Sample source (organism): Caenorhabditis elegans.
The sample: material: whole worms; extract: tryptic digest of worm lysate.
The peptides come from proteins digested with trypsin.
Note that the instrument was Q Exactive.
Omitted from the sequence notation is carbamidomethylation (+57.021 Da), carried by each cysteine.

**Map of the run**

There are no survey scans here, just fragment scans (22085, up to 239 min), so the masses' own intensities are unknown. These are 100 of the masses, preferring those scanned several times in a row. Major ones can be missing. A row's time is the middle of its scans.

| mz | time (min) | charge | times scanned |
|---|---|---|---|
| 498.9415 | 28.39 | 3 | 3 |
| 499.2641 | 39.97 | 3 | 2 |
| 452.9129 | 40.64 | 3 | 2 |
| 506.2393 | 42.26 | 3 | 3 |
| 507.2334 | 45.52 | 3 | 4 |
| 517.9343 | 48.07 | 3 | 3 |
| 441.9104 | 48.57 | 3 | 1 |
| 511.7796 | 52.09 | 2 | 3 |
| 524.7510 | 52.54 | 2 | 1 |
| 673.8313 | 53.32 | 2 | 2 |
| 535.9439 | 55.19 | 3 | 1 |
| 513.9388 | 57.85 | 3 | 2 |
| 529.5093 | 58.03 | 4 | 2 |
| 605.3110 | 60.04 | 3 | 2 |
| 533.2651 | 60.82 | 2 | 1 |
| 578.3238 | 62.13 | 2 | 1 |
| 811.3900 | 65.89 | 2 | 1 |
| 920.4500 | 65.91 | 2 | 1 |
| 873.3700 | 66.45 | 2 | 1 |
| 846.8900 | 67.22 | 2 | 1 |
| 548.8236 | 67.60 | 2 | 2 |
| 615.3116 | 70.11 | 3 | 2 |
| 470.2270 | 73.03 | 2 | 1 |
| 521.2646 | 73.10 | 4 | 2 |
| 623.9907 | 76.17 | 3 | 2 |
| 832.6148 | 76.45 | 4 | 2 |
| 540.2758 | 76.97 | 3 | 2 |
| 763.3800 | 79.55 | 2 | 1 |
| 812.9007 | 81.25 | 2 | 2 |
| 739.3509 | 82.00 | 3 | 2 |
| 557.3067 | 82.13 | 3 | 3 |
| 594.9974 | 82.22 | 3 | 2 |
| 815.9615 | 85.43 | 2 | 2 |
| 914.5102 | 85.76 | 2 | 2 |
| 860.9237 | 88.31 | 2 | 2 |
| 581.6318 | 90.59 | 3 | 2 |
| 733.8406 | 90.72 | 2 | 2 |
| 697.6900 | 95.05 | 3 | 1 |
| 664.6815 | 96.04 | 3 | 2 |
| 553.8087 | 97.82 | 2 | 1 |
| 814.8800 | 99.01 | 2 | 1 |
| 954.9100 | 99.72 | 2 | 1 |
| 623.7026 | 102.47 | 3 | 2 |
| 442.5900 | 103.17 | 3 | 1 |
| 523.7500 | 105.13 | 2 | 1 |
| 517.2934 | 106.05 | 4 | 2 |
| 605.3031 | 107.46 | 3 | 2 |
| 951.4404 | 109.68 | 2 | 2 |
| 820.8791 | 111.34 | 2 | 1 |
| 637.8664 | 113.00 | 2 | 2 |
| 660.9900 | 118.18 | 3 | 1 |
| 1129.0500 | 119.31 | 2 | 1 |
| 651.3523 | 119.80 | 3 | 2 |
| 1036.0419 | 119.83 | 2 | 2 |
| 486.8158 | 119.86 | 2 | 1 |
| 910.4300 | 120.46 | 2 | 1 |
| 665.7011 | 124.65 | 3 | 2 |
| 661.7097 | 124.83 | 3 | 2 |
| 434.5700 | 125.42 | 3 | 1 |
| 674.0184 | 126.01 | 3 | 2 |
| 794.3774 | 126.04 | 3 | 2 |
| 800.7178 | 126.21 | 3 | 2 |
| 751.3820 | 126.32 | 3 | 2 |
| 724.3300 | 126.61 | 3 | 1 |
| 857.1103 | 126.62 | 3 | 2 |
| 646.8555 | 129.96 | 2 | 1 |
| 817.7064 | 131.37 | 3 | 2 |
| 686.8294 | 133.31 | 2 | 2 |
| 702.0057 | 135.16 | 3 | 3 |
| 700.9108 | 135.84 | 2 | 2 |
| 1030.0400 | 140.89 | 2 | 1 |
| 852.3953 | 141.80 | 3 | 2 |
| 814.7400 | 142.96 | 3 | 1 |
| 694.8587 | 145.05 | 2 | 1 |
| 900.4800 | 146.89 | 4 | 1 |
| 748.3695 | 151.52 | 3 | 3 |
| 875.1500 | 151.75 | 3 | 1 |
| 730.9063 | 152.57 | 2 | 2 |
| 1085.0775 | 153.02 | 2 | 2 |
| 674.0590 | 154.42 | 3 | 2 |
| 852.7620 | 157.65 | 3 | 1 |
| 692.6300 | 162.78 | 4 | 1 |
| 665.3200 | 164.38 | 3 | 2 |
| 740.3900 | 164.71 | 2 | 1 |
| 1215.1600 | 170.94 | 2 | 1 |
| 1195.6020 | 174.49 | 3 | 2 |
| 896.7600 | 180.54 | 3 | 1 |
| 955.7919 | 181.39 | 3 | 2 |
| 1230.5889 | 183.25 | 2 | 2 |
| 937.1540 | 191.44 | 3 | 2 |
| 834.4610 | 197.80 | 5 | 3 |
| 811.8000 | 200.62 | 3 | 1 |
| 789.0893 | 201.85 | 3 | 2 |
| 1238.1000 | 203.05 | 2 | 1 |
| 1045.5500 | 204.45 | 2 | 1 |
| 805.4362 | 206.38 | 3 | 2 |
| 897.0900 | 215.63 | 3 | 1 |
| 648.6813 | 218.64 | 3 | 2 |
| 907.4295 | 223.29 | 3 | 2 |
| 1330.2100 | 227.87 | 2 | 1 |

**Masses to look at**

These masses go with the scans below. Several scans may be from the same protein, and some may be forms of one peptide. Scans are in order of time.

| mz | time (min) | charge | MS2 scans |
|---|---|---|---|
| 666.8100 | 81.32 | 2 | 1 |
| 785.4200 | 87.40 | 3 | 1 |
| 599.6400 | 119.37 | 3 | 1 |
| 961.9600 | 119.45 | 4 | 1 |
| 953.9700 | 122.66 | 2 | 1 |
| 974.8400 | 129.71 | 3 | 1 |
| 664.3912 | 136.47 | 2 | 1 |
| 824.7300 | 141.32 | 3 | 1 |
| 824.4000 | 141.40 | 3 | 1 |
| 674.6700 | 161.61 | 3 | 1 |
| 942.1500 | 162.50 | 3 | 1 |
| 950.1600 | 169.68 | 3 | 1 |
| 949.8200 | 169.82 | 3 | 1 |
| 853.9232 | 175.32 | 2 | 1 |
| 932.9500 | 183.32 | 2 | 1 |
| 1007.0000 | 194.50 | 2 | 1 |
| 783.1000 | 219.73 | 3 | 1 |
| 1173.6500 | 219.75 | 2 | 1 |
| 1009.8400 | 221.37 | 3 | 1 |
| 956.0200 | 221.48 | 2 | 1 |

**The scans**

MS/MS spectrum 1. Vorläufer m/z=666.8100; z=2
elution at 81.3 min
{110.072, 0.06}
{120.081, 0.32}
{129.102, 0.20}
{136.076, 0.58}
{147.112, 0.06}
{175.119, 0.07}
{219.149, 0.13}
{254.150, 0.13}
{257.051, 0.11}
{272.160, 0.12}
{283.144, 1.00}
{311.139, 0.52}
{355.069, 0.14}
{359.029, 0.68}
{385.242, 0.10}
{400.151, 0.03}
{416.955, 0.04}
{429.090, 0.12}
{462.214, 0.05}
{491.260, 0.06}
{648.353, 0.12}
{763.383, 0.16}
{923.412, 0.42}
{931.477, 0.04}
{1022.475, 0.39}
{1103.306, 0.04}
Peptide candidates:
  YFVCDSSDLVK, 0.99
Annotated peaks:
a2	283.144
imm. Y	136.076
b2	311.139
y8	923.412
y9	1022.475
imm. F	120.081
y1-H2O	129.102
y7	763.383
y6	648.353
y5-H2O 2+	272.160
y1	147.112
y8 2+	462.214

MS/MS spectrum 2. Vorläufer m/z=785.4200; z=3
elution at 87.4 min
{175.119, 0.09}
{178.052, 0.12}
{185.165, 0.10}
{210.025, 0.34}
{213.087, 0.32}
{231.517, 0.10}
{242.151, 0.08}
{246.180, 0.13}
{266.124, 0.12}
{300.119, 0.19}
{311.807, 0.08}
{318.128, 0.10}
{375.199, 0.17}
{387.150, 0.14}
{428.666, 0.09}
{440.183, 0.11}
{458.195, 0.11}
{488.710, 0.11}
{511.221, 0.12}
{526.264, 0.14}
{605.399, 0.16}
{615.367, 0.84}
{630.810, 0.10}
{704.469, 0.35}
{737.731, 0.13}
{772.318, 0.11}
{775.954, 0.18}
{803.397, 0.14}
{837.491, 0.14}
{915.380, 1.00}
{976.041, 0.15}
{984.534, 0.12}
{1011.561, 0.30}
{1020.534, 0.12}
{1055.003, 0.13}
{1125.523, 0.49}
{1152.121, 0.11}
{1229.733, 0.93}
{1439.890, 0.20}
Peptide candidates:
  (+42.01)-TSSSSSAHQPLPADNKVVIFVK, 0.90
Annotated peaks:
b9	915.380
y11	1229.733
y11 2+	615.367
b11	1125.523
y6	704.469
b2-H2O	213.087
y13	1439.890
b3-H2O	300.119
y14-NH3 2+	775.954
y5	605.399
b4-H2O	387.150
int. PADNK	526.264
y21 3+	737.731
y2	246.180
int. HQ	266.124
b9 2+	458.195
b3	318.128

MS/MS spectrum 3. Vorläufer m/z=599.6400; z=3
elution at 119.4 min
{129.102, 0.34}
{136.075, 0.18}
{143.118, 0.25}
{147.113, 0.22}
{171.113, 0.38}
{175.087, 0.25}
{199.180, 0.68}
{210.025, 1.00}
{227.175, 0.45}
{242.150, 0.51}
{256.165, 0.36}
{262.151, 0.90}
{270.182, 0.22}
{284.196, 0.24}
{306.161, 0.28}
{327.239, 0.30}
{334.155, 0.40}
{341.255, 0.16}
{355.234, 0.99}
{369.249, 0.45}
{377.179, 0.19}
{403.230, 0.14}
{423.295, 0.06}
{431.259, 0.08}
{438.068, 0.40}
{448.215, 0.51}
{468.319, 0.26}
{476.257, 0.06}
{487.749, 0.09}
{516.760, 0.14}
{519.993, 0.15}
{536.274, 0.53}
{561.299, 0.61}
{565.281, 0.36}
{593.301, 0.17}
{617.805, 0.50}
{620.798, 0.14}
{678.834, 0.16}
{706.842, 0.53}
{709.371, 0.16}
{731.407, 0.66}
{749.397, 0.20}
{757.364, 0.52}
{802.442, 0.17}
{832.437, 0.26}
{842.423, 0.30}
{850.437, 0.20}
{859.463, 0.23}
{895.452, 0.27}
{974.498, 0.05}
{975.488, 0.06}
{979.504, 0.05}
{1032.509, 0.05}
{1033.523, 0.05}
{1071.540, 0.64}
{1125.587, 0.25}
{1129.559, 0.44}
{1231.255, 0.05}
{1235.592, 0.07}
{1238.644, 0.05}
Peptide candidates:
  IGLTGPEPHWFMGNLK, 0.99
Annotated peaks:
y12 2+	706.842
y13 2+	757.364
y9	1129.559
b2	171.113
y9 2+	565.281
y1-H2O	129.102
y15 2+	842.423
y7	895.452
a2	143.118
b3	284.196
y1	147.113
y6	709.371
y10-H2O 2+	620.798
y8 2+	516.760
y4	431.259
y8	1032.509

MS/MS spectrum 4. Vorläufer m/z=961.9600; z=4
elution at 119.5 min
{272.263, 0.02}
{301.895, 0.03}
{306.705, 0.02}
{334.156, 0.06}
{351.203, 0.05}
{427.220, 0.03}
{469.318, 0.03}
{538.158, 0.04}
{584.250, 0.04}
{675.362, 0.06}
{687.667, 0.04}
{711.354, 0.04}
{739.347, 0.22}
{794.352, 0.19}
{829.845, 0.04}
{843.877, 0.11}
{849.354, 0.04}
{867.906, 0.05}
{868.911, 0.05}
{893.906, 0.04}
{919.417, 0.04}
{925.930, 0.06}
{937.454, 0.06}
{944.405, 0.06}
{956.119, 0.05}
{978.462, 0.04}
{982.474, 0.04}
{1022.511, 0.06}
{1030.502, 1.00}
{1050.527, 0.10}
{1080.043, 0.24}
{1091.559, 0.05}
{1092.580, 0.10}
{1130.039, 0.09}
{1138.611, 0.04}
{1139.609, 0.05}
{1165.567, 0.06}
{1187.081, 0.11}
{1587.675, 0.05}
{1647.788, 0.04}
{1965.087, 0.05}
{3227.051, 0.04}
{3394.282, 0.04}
Peptide candidates:
  RPGENNAPTIDCFDVVPIDSPSEKDITSDQCIVR, 0.90
Annotated peaks:
y18 2+	1030.502
y19 2+	1080.043
b7	739.347
b14 2+	794.352
b15 2+	843.877
y21 2+	1187.081
b10	1050.527
b9	937.454
y5	675.362
b11	1165.567
y15 2+	867.906
b14	1587.675
y9	1091.559
y14	1647.788
a7	711.354
y8	978.462
int. DCFD	538.158
int. PTID	427.220

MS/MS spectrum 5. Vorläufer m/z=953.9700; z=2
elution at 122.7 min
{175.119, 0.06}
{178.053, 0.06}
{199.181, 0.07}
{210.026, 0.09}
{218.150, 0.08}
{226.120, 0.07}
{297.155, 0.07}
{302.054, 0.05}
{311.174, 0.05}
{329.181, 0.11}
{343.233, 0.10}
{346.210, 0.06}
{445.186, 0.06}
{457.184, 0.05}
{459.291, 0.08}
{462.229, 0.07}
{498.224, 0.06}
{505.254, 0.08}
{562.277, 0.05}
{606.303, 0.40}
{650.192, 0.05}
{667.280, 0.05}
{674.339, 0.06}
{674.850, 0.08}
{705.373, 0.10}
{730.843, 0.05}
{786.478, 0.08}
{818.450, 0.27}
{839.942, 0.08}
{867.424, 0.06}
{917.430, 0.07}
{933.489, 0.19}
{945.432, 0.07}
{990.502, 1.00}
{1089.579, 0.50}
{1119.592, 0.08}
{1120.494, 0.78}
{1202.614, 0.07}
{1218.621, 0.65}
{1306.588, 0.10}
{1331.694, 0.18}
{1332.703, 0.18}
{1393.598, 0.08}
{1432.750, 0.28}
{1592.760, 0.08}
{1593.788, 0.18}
Peptide candidates:
  VGSACTLEVGDLVTGCIR, 0.99
Annotated peaks:
y9	990.502
y11	1218.621
y10	1089.579
y5	606.303
y13	1432.750
y7	818.450
y8	933.489
y12 iso1	1332.703
y12	1331.694
y6	705.373
y14	1592.760
y4	505.254
b9	917.430
b3-H2O	226.120
b4-H2O	297.155
y1	175.119
y16-NH3 2+	867.424
b5-H2O	457.184

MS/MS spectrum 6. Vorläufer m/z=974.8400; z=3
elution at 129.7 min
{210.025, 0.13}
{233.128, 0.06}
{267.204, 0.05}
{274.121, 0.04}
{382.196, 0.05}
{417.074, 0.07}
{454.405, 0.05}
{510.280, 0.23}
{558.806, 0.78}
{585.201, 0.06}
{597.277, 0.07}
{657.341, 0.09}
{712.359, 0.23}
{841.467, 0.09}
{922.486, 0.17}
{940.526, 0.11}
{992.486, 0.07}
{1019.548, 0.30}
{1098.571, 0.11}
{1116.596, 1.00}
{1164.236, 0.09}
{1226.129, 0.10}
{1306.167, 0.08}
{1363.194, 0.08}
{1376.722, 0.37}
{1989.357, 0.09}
Peptide candidates:
  VVLCGQIAVYNTDLPYPPPLPEHTTK, 0.90
Annotated peaks:
y10	1116.596
y10 2+	558.806
y12	1376.722
y9	1019.548
y9 2+	510.280
y6	712.359
y8	922.486
b9	940.526
y22 2+	1226.129
b8	841.467
b6	657.341
y23 2+	1306.167
int. LC	274.121

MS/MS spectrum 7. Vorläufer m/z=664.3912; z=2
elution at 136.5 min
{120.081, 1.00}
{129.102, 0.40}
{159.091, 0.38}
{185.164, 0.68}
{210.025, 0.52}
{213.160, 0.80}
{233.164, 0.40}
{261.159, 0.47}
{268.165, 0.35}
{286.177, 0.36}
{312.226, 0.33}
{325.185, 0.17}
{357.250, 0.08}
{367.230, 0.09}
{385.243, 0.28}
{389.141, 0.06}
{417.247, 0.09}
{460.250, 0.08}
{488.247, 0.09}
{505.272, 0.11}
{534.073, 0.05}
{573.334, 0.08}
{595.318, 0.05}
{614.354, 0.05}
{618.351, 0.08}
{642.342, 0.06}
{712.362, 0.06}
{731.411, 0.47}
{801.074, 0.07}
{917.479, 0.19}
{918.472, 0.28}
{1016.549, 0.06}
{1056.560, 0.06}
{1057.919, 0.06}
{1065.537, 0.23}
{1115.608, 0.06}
Peptide candidates:
  LVVVWPNLYPK, 0.90
Annotated peaks:
b2	213.160
a2	185.164
y6	731.411
y1-H2O	129.102
imm. W	159.091
b3	312.226
y7	917.479
int. PNL	325.185
int. PNLY	488.247
y9	1115.608
y8	1016.549

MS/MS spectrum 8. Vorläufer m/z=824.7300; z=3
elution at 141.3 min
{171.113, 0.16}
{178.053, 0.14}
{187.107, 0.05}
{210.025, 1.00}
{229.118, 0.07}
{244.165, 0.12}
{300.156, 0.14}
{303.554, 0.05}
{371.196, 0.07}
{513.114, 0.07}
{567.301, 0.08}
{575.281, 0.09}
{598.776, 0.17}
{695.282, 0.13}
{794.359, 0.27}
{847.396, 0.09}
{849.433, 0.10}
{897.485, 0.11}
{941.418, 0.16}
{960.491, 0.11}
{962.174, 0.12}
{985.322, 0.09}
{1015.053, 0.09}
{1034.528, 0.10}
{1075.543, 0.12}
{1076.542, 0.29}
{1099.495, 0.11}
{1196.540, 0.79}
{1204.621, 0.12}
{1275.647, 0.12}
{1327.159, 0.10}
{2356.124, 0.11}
Peptide candidates:
  VKETIYDGLNAAPSAFVDMMNGK with an M+1 precursor, 0.90
Annotated peaks:
y11	1196.540
y7	794.359
y11 2+	598.776
y8	941.418
y6	695.282
b11	1204.621
b12	1275.647
y10	1099.495
b7	849.433
b10 2+	567.301
y2-NH3	187.107

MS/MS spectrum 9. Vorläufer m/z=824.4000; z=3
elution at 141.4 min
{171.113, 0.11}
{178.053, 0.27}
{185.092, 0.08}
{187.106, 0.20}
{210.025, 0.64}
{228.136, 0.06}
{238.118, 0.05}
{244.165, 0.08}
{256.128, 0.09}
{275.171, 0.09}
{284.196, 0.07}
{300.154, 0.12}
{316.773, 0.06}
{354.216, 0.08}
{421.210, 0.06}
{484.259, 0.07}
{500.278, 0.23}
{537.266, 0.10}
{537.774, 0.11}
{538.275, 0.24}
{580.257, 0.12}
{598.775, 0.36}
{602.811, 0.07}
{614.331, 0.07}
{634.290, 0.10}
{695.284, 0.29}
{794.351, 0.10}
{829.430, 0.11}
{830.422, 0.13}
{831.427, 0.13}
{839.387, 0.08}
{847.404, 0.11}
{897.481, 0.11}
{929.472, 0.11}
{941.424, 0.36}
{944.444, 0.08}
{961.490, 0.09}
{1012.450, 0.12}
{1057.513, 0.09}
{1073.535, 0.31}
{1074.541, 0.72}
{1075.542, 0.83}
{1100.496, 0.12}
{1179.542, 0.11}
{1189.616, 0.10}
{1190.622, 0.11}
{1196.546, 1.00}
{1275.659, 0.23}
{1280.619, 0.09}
Peptide candidates:
  VKETIYDGLNAAPSAFVDMMNGK, 0.90
Annotated peaks:
y11	1196.546
y8	941.424
y11 2+	598.775
y6	695.284
b12	1275.659
y2-NH3	187.106
b7-H2O	831.427
b16-H2O 2+	830.422
y9	1012.450
y5	580.257
y7	794.351
y12 2+	634.290
int. APS	256.128
b11 2+	602.811
int. APS-H2O	238.118

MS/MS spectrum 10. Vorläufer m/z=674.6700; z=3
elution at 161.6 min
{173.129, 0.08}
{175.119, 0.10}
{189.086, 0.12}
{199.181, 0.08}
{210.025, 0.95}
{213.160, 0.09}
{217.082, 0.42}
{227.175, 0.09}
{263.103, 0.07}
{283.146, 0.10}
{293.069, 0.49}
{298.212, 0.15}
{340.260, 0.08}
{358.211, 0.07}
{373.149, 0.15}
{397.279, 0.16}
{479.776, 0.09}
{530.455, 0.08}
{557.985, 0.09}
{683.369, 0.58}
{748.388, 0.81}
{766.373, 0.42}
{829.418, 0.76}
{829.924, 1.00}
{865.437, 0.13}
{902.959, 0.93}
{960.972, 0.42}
Peptide candidates:
  TDFYEYLMVVENSVRR with an M+1 precursor, 0.90
Annotated peaks:
y13 2+ iso1	829.924
y14 2+	902.959
y13 2+	829.418
y11 2+	683.369
b2	217.082
a2	189.086
y1	175.119
y8 2+	479.776

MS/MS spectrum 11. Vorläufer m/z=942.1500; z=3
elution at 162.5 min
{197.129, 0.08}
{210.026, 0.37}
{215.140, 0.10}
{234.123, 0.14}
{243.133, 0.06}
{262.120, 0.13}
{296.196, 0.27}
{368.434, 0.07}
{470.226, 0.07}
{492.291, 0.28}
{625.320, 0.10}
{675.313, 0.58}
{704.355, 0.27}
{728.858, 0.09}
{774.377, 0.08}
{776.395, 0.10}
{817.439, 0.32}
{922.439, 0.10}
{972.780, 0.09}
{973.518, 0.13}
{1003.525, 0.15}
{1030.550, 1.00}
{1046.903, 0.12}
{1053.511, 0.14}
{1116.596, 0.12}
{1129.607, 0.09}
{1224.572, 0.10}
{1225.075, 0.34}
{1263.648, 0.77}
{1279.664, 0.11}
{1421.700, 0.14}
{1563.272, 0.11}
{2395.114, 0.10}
Peptide candidates:
  LGHLAPEGIDIYWDNVGGVISDDVIR with an M+1 precursor, 0.80
  LGHLAPEGIDIYWDN(+0.98)VGGVISDDVIR, 0.05
The extra dalton could be deamidation or an isotope peak.
Annotated peaks under the best match:
y10	1030.550
y7	817.439
b5	492.291
y6	704.355
b10	1003.525
y19 2+	1053.511
y9	973.518
b11	1116.596
b12	1279.664
int. PEGIDI	625.320
y11	1129.607

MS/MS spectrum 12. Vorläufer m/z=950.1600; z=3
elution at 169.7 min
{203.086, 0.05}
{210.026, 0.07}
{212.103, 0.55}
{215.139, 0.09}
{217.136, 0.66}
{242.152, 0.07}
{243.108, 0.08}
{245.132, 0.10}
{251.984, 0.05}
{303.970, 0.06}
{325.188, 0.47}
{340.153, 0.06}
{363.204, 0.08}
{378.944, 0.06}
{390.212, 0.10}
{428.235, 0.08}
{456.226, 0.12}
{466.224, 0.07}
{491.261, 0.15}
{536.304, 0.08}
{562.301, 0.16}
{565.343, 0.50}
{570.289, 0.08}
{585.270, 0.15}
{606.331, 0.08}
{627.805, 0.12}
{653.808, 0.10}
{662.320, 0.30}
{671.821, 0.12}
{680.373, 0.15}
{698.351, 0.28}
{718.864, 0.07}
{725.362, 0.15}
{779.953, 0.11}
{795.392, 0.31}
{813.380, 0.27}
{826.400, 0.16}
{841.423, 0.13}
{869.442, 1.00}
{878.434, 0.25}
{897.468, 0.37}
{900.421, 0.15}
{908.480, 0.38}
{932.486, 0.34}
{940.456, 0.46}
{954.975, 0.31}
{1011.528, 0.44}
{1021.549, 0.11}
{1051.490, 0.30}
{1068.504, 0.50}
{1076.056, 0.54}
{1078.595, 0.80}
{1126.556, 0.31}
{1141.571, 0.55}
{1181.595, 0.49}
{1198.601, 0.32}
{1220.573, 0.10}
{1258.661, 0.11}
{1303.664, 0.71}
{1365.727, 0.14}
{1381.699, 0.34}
Peptide candidates:
  IVPPIFDSNQLNQSLLQNTYATGWK with an M+1 precursor, 0.50
  IVPPIFDSNQLN(+0.98)QSLLQNTYATGWK, 0.20
  IVPPIFDSN(+0.98)QLNQSLLQNTYATGWK, 0.15
The extra dalton could be deamidation or an isotope peak.
Annotated peaks under the best match:
y9	1068.504
y10	1181.595
y8	940.456
y12	1381.699
y9-NH3	1051.490
y5	562.301
y7	826.400
y6	725.362
y4	491.261
y3	390.212

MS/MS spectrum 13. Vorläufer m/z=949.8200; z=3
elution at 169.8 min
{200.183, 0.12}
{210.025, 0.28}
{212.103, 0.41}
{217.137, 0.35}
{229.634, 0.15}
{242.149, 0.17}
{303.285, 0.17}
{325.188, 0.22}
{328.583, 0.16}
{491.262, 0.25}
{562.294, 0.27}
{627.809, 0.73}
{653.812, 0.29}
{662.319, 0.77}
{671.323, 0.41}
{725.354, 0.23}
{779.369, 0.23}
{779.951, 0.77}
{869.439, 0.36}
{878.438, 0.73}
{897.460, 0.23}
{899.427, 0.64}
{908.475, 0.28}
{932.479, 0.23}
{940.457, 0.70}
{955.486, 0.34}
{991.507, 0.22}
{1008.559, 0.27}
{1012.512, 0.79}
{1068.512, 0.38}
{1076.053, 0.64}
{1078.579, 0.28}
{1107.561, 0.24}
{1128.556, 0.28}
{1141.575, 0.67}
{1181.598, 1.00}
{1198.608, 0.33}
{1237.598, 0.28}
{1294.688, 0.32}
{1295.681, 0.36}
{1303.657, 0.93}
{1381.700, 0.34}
Peptide candidates:
  IVPPIFDSNQLNQSLLQNTYATGWK, 0.90
Annotated peaks:
y10	1181.598
y8	940.457
y9	1068.512
y11 iso1	1295.681
y12	1381.700
y11	1294.688
y5	562.294
y4	491.262
y6	725.354

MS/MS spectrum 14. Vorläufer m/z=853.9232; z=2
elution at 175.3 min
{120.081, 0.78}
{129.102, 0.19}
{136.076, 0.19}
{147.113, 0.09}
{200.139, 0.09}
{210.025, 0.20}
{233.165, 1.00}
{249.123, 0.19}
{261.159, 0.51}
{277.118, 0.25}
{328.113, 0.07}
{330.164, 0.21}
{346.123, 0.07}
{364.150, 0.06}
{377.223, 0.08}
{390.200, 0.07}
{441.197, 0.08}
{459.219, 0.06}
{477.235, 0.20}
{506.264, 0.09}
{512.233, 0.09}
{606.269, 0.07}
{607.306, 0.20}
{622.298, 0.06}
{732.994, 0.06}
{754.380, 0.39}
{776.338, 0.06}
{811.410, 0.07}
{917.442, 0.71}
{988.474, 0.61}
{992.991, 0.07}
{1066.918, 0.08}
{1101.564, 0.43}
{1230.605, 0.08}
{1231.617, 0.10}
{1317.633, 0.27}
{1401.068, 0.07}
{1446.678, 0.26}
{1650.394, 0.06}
Peptide candidates:
  LFESELAYFTEVMK, 0.99
Annotated peaks:
a2	233.165
imm. F	120.081
y7	917.442
y8	988.474
b2	261.159
y9	1101.564
y6	754.380
y11	1317.633
y12	1446.678
int. FE	277.118
int. SEL	330.164
y5	607.306
b4	477.235
int. FT	249.123
y1-H2O	129.102
imm. Y	136.076
y10 iso1	1231.617
y4	506.264
y1	147.113
y10	1230.605
y3	377.223
int. ESE-H2O	328.113
b3	390.200
b5	606.269
int. ESE	346.123
y7 2+	459.219
int. FES	364.150

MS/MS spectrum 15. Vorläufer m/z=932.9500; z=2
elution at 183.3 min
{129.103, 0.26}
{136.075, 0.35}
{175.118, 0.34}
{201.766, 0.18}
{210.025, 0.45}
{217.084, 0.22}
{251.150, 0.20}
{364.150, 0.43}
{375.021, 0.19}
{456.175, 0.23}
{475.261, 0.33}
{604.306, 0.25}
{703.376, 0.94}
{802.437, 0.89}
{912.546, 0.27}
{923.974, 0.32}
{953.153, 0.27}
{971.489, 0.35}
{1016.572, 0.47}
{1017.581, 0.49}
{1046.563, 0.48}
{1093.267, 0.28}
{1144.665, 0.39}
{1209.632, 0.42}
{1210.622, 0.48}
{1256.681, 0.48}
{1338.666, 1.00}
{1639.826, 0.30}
Peptide candidates:
  TDFYEYLMVVENSVR, 0.90
Annotated peaks:
y11	1338.666
y6	703.376
y7	802.437
y9	1046.563
b3	364.150
y10	1209.632
imm. Y	136.075
y1	175.118
y4	475.261
y5	604.306
int. YEY	456.175
b2	217.084

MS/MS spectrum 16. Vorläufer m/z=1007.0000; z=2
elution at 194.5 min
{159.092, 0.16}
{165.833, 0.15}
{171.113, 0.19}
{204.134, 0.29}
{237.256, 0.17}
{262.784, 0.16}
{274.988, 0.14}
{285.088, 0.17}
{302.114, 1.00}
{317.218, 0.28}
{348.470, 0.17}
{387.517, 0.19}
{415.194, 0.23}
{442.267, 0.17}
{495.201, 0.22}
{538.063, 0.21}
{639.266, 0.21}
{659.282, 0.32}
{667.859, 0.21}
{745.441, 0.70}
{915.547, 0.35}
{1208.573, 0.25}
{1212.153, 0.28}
Peptide candidates:
  WDIYEDFQGLTLDVIGK with an M+1 precursor, 0.80
  WDIYEDFQ(+0.98)GLTLDVIGK, 0.10
The extra dalton could be deamidation or an isotope peak.
Annotated peaks under the best match:
b2	302.114
y7	745.441
y9	915.547
y2	204.134
y3	317.218
b3	415.194
int. GL	171.113
imm. W	159.092

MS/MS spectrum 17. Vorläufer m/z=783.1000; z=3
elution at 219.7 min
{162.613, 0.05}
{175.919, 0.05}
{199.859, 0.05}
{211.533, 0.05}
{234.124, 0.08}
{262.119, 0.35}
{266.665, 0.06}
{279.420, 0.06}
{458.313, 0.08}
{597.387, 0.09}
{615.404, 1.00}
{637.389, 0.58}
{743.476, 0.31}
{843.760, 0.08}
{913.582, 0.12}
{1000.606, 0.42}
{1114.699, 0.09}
Peptide candidates:
  NFSPSVILSCAGLSGITALLGIR with an M+1 precursor, 0.60
Annotated peaks:
y10	1000.606
b2	262.119
y7	743.476
y9	913.582
y4	458.313
a2	234.124

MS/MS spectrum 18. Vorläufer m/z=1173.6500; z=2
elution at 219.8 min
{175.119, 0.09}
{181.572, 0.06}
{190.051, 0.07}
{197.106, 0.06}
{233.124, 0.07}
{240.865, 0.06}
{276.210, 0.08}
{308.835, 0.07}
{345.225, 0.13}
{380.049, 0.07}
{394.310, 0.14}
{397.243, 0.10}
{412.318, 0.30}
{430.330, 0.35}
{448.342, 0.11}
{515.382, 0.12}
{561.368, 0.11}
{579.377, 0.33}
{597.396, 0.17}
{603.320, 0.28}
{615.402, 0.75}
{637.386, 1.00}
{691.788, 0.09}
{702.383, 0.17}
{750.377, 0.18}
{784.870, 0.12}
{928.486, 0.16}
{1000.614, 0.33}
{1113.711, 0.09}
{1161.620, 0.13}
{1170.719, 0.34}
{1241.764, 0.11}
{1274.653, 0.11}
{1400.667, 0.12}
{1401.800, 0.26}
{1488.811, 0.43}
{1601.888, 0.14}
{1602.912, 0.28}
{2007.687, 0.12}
Peptide candidates:
  NFSPSVILSCAGLSGITALLGIR, 0.90
Annotated peaks:
y15	1488.811
y12	1170.719
y10	1000.614
y14	1401.800
b9-NH3	928.486
y16	1601.888
y3	345.225
y13	1241.764
int. PSVI	397.243
y11	1113.711
y1	175.119

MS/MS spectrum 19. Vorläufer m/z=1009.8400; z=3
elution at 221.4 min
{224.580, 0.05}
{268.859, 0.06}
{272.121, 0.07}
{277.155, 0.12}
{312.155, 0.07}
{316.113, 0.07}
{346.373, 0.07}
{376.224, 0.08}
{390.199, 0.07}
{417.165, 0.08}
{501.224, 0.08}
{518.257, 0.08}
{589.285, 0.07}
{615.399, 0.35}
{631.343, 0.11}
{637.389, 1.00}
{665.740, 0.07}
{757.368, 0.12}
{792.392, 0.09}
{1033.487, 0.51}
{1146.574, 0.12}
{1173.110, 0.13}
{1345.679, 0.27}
Peptide candidates:
  YLVLMYKDEIDEAVAQLSEWLQQDK, 0.90
Annotated peaks:
y11	1345.679
b2	277.155
y9	1146.574
y5	631.343
b13 2+	792.392
y4	518.257
b3	376.224
y3	390.199
int. DEA	316.113

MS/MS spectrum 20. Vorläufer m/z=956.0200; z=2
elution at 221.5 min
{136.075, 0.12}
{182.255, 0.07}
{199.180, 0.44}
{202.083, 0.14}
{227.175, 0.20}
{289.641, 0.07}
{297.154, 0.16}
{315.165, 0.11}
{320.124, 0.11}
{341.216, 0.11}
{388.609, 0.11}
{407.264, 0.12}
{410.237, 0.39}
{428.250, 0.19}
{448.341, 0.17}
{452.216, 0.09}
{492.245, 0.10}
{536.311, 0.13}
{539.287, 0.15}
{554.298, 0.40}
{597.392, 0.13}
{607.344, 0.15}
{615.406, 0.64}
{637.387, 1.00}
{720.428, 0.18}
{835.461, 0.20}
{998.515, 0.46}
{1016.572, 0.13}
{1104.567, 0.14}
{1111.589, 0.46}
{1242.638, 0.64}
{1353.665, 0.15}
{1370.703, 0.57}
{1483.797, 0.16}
Peptide candidates:
  LLNSLQMLYDLAEFIK, 0.99
Annotated peaks:
y10	1242.638
y11	1370.703
y8	998.515
y9	1111.589
a2	199.180
b4-H2O	410.237
b2	227.175
y7	835.461
b4	428.250
y6	720.428
y12	1483.797
int. LNS-H2O	297.154
y11-NH3	1353.665
y5	607.344
int. NS	202.083
y4	536.311
y3	407.264
imm. Y	136.075
b3	341.216
int. LNS	315.165

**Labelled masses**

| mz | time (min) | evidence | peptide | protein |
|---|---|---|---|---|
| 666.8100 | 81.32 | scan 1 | YFVCDSSDLVK | Prostaglandin reductase 2 (Q0G840) |
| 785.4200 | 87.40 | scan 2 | (+42.01)-TSSSSSAHQPLPADNKVVIFVK | Prostaglandin reductase 2 (Q0G840) |
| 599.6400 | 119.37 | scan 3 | IGLTGPEPHWFMGNLK | cyp-25a2 |
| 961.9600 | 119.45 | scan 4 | RPGENNAPTIDCFDVVPIDSPSEKDITSDQCIVR | Prostaglandin reductase 2 (Q0G840) |
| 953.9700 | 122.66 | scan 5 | VGSACTLEVGDLVTGCIR | Prostaglandin reductase 2 (Q0G840) |
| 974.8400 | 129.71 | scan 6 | VVLCGQIAVYNTDLPYPPPLPEHTTK | Prostaglandin reductase 2 (Q0G840) |
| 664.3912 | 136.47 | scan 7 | LVVVWPNLYPK | rnst-2 |
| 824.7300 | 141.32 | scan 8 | VKETIYDGLNAAPSAFVDMMNGK with an M+1 precursor | Prostaglandin reductase 2 (Q0G840) |
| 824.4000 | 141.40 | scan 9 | VKETIYDGLNAAPSAFVDMMNGK | Prostaglandin reductase 2 (Q0G840) |
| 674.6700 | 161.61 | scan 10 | TDFYEYLMVVENSVRR with an M+1 precursor | pcp-3 |
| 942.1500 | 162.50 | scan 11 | LGHLAPEGIDIYWDNVGGVISDDVIR with an M+1 precursor (uncertain) | Prostaglandin reductase 2 (Q0G840) |
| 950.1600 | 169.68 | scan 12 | IVPPIFDSNQLNQSLLQNTYATGWK with an M+1 precursor (only a guess) | cyp-25a2, if the peptide is right |
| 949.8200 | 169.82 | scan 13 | IVPPIFDSNQLNQSLLQNTYATGWK | cyp-25a2 |
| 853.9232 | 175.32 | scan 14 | LFESELAYFTEVMK | rnst-2 |
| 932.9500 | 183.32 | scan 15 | TDFYEYLMVVENSVR | pcp-3 |
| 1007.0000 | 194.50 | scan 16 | WDIYEDFQGLTLDVIGK with an M+1 precursor (uncertain) | cyp-25a2 |
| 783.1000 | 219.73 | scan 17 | NFSPSVILSCAGLSGITALLGIR with an M+1 precursor (uncertain) | Prostaglandin reductase 2 (Q0G840), if the peptide is right |
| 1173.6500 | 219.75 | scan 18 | NFSPSVILSCAGLSGITALLGIR | Prostaglandin reductase 2 (Q0G840) |
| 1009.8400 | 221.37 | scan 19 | YLVLMYKDEIDEAVAQLSEWLQQDK | Prostaglandin reductase 2 (Q0G840) |
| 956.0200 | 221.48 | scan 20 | LLNSLQMLYDLAEFIK | pcp-3 |

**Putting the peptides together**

- Scans 1, 2, 4, 5, 6, 8, 9, 11, 18 and 19: 9 peptides of Prostaglandin reductase 2 (CELE_M106.3, Q0G840). These scans cover residues 10-65, 109-126, 133-143, 151-173, 245-270, 278-303, 315-339 and 342-364 of its 373 residues. Scan 17 may belong here too.
- Scans 3, 13 and 16: 3 peptides of Cytochrome P450 (cyp-25a2, Q27476). These scans cover residues 34-49, 111-135 and 178-194 of its 502 residues. Scan 12 may belong here too.
- Scans 7 and 14: 2 peptides of Ribonuclease T2 protein rnst-2 (rnst-2, O61887). These scans cover residues 94-104 and 127-140 of its 279 residues.
- Scans 10, 15 and 20: 3 peptides of Peptidase S28 (pcp-3, O02252). These scans cover residues 667-682 and 731-746 of its 1080 residues.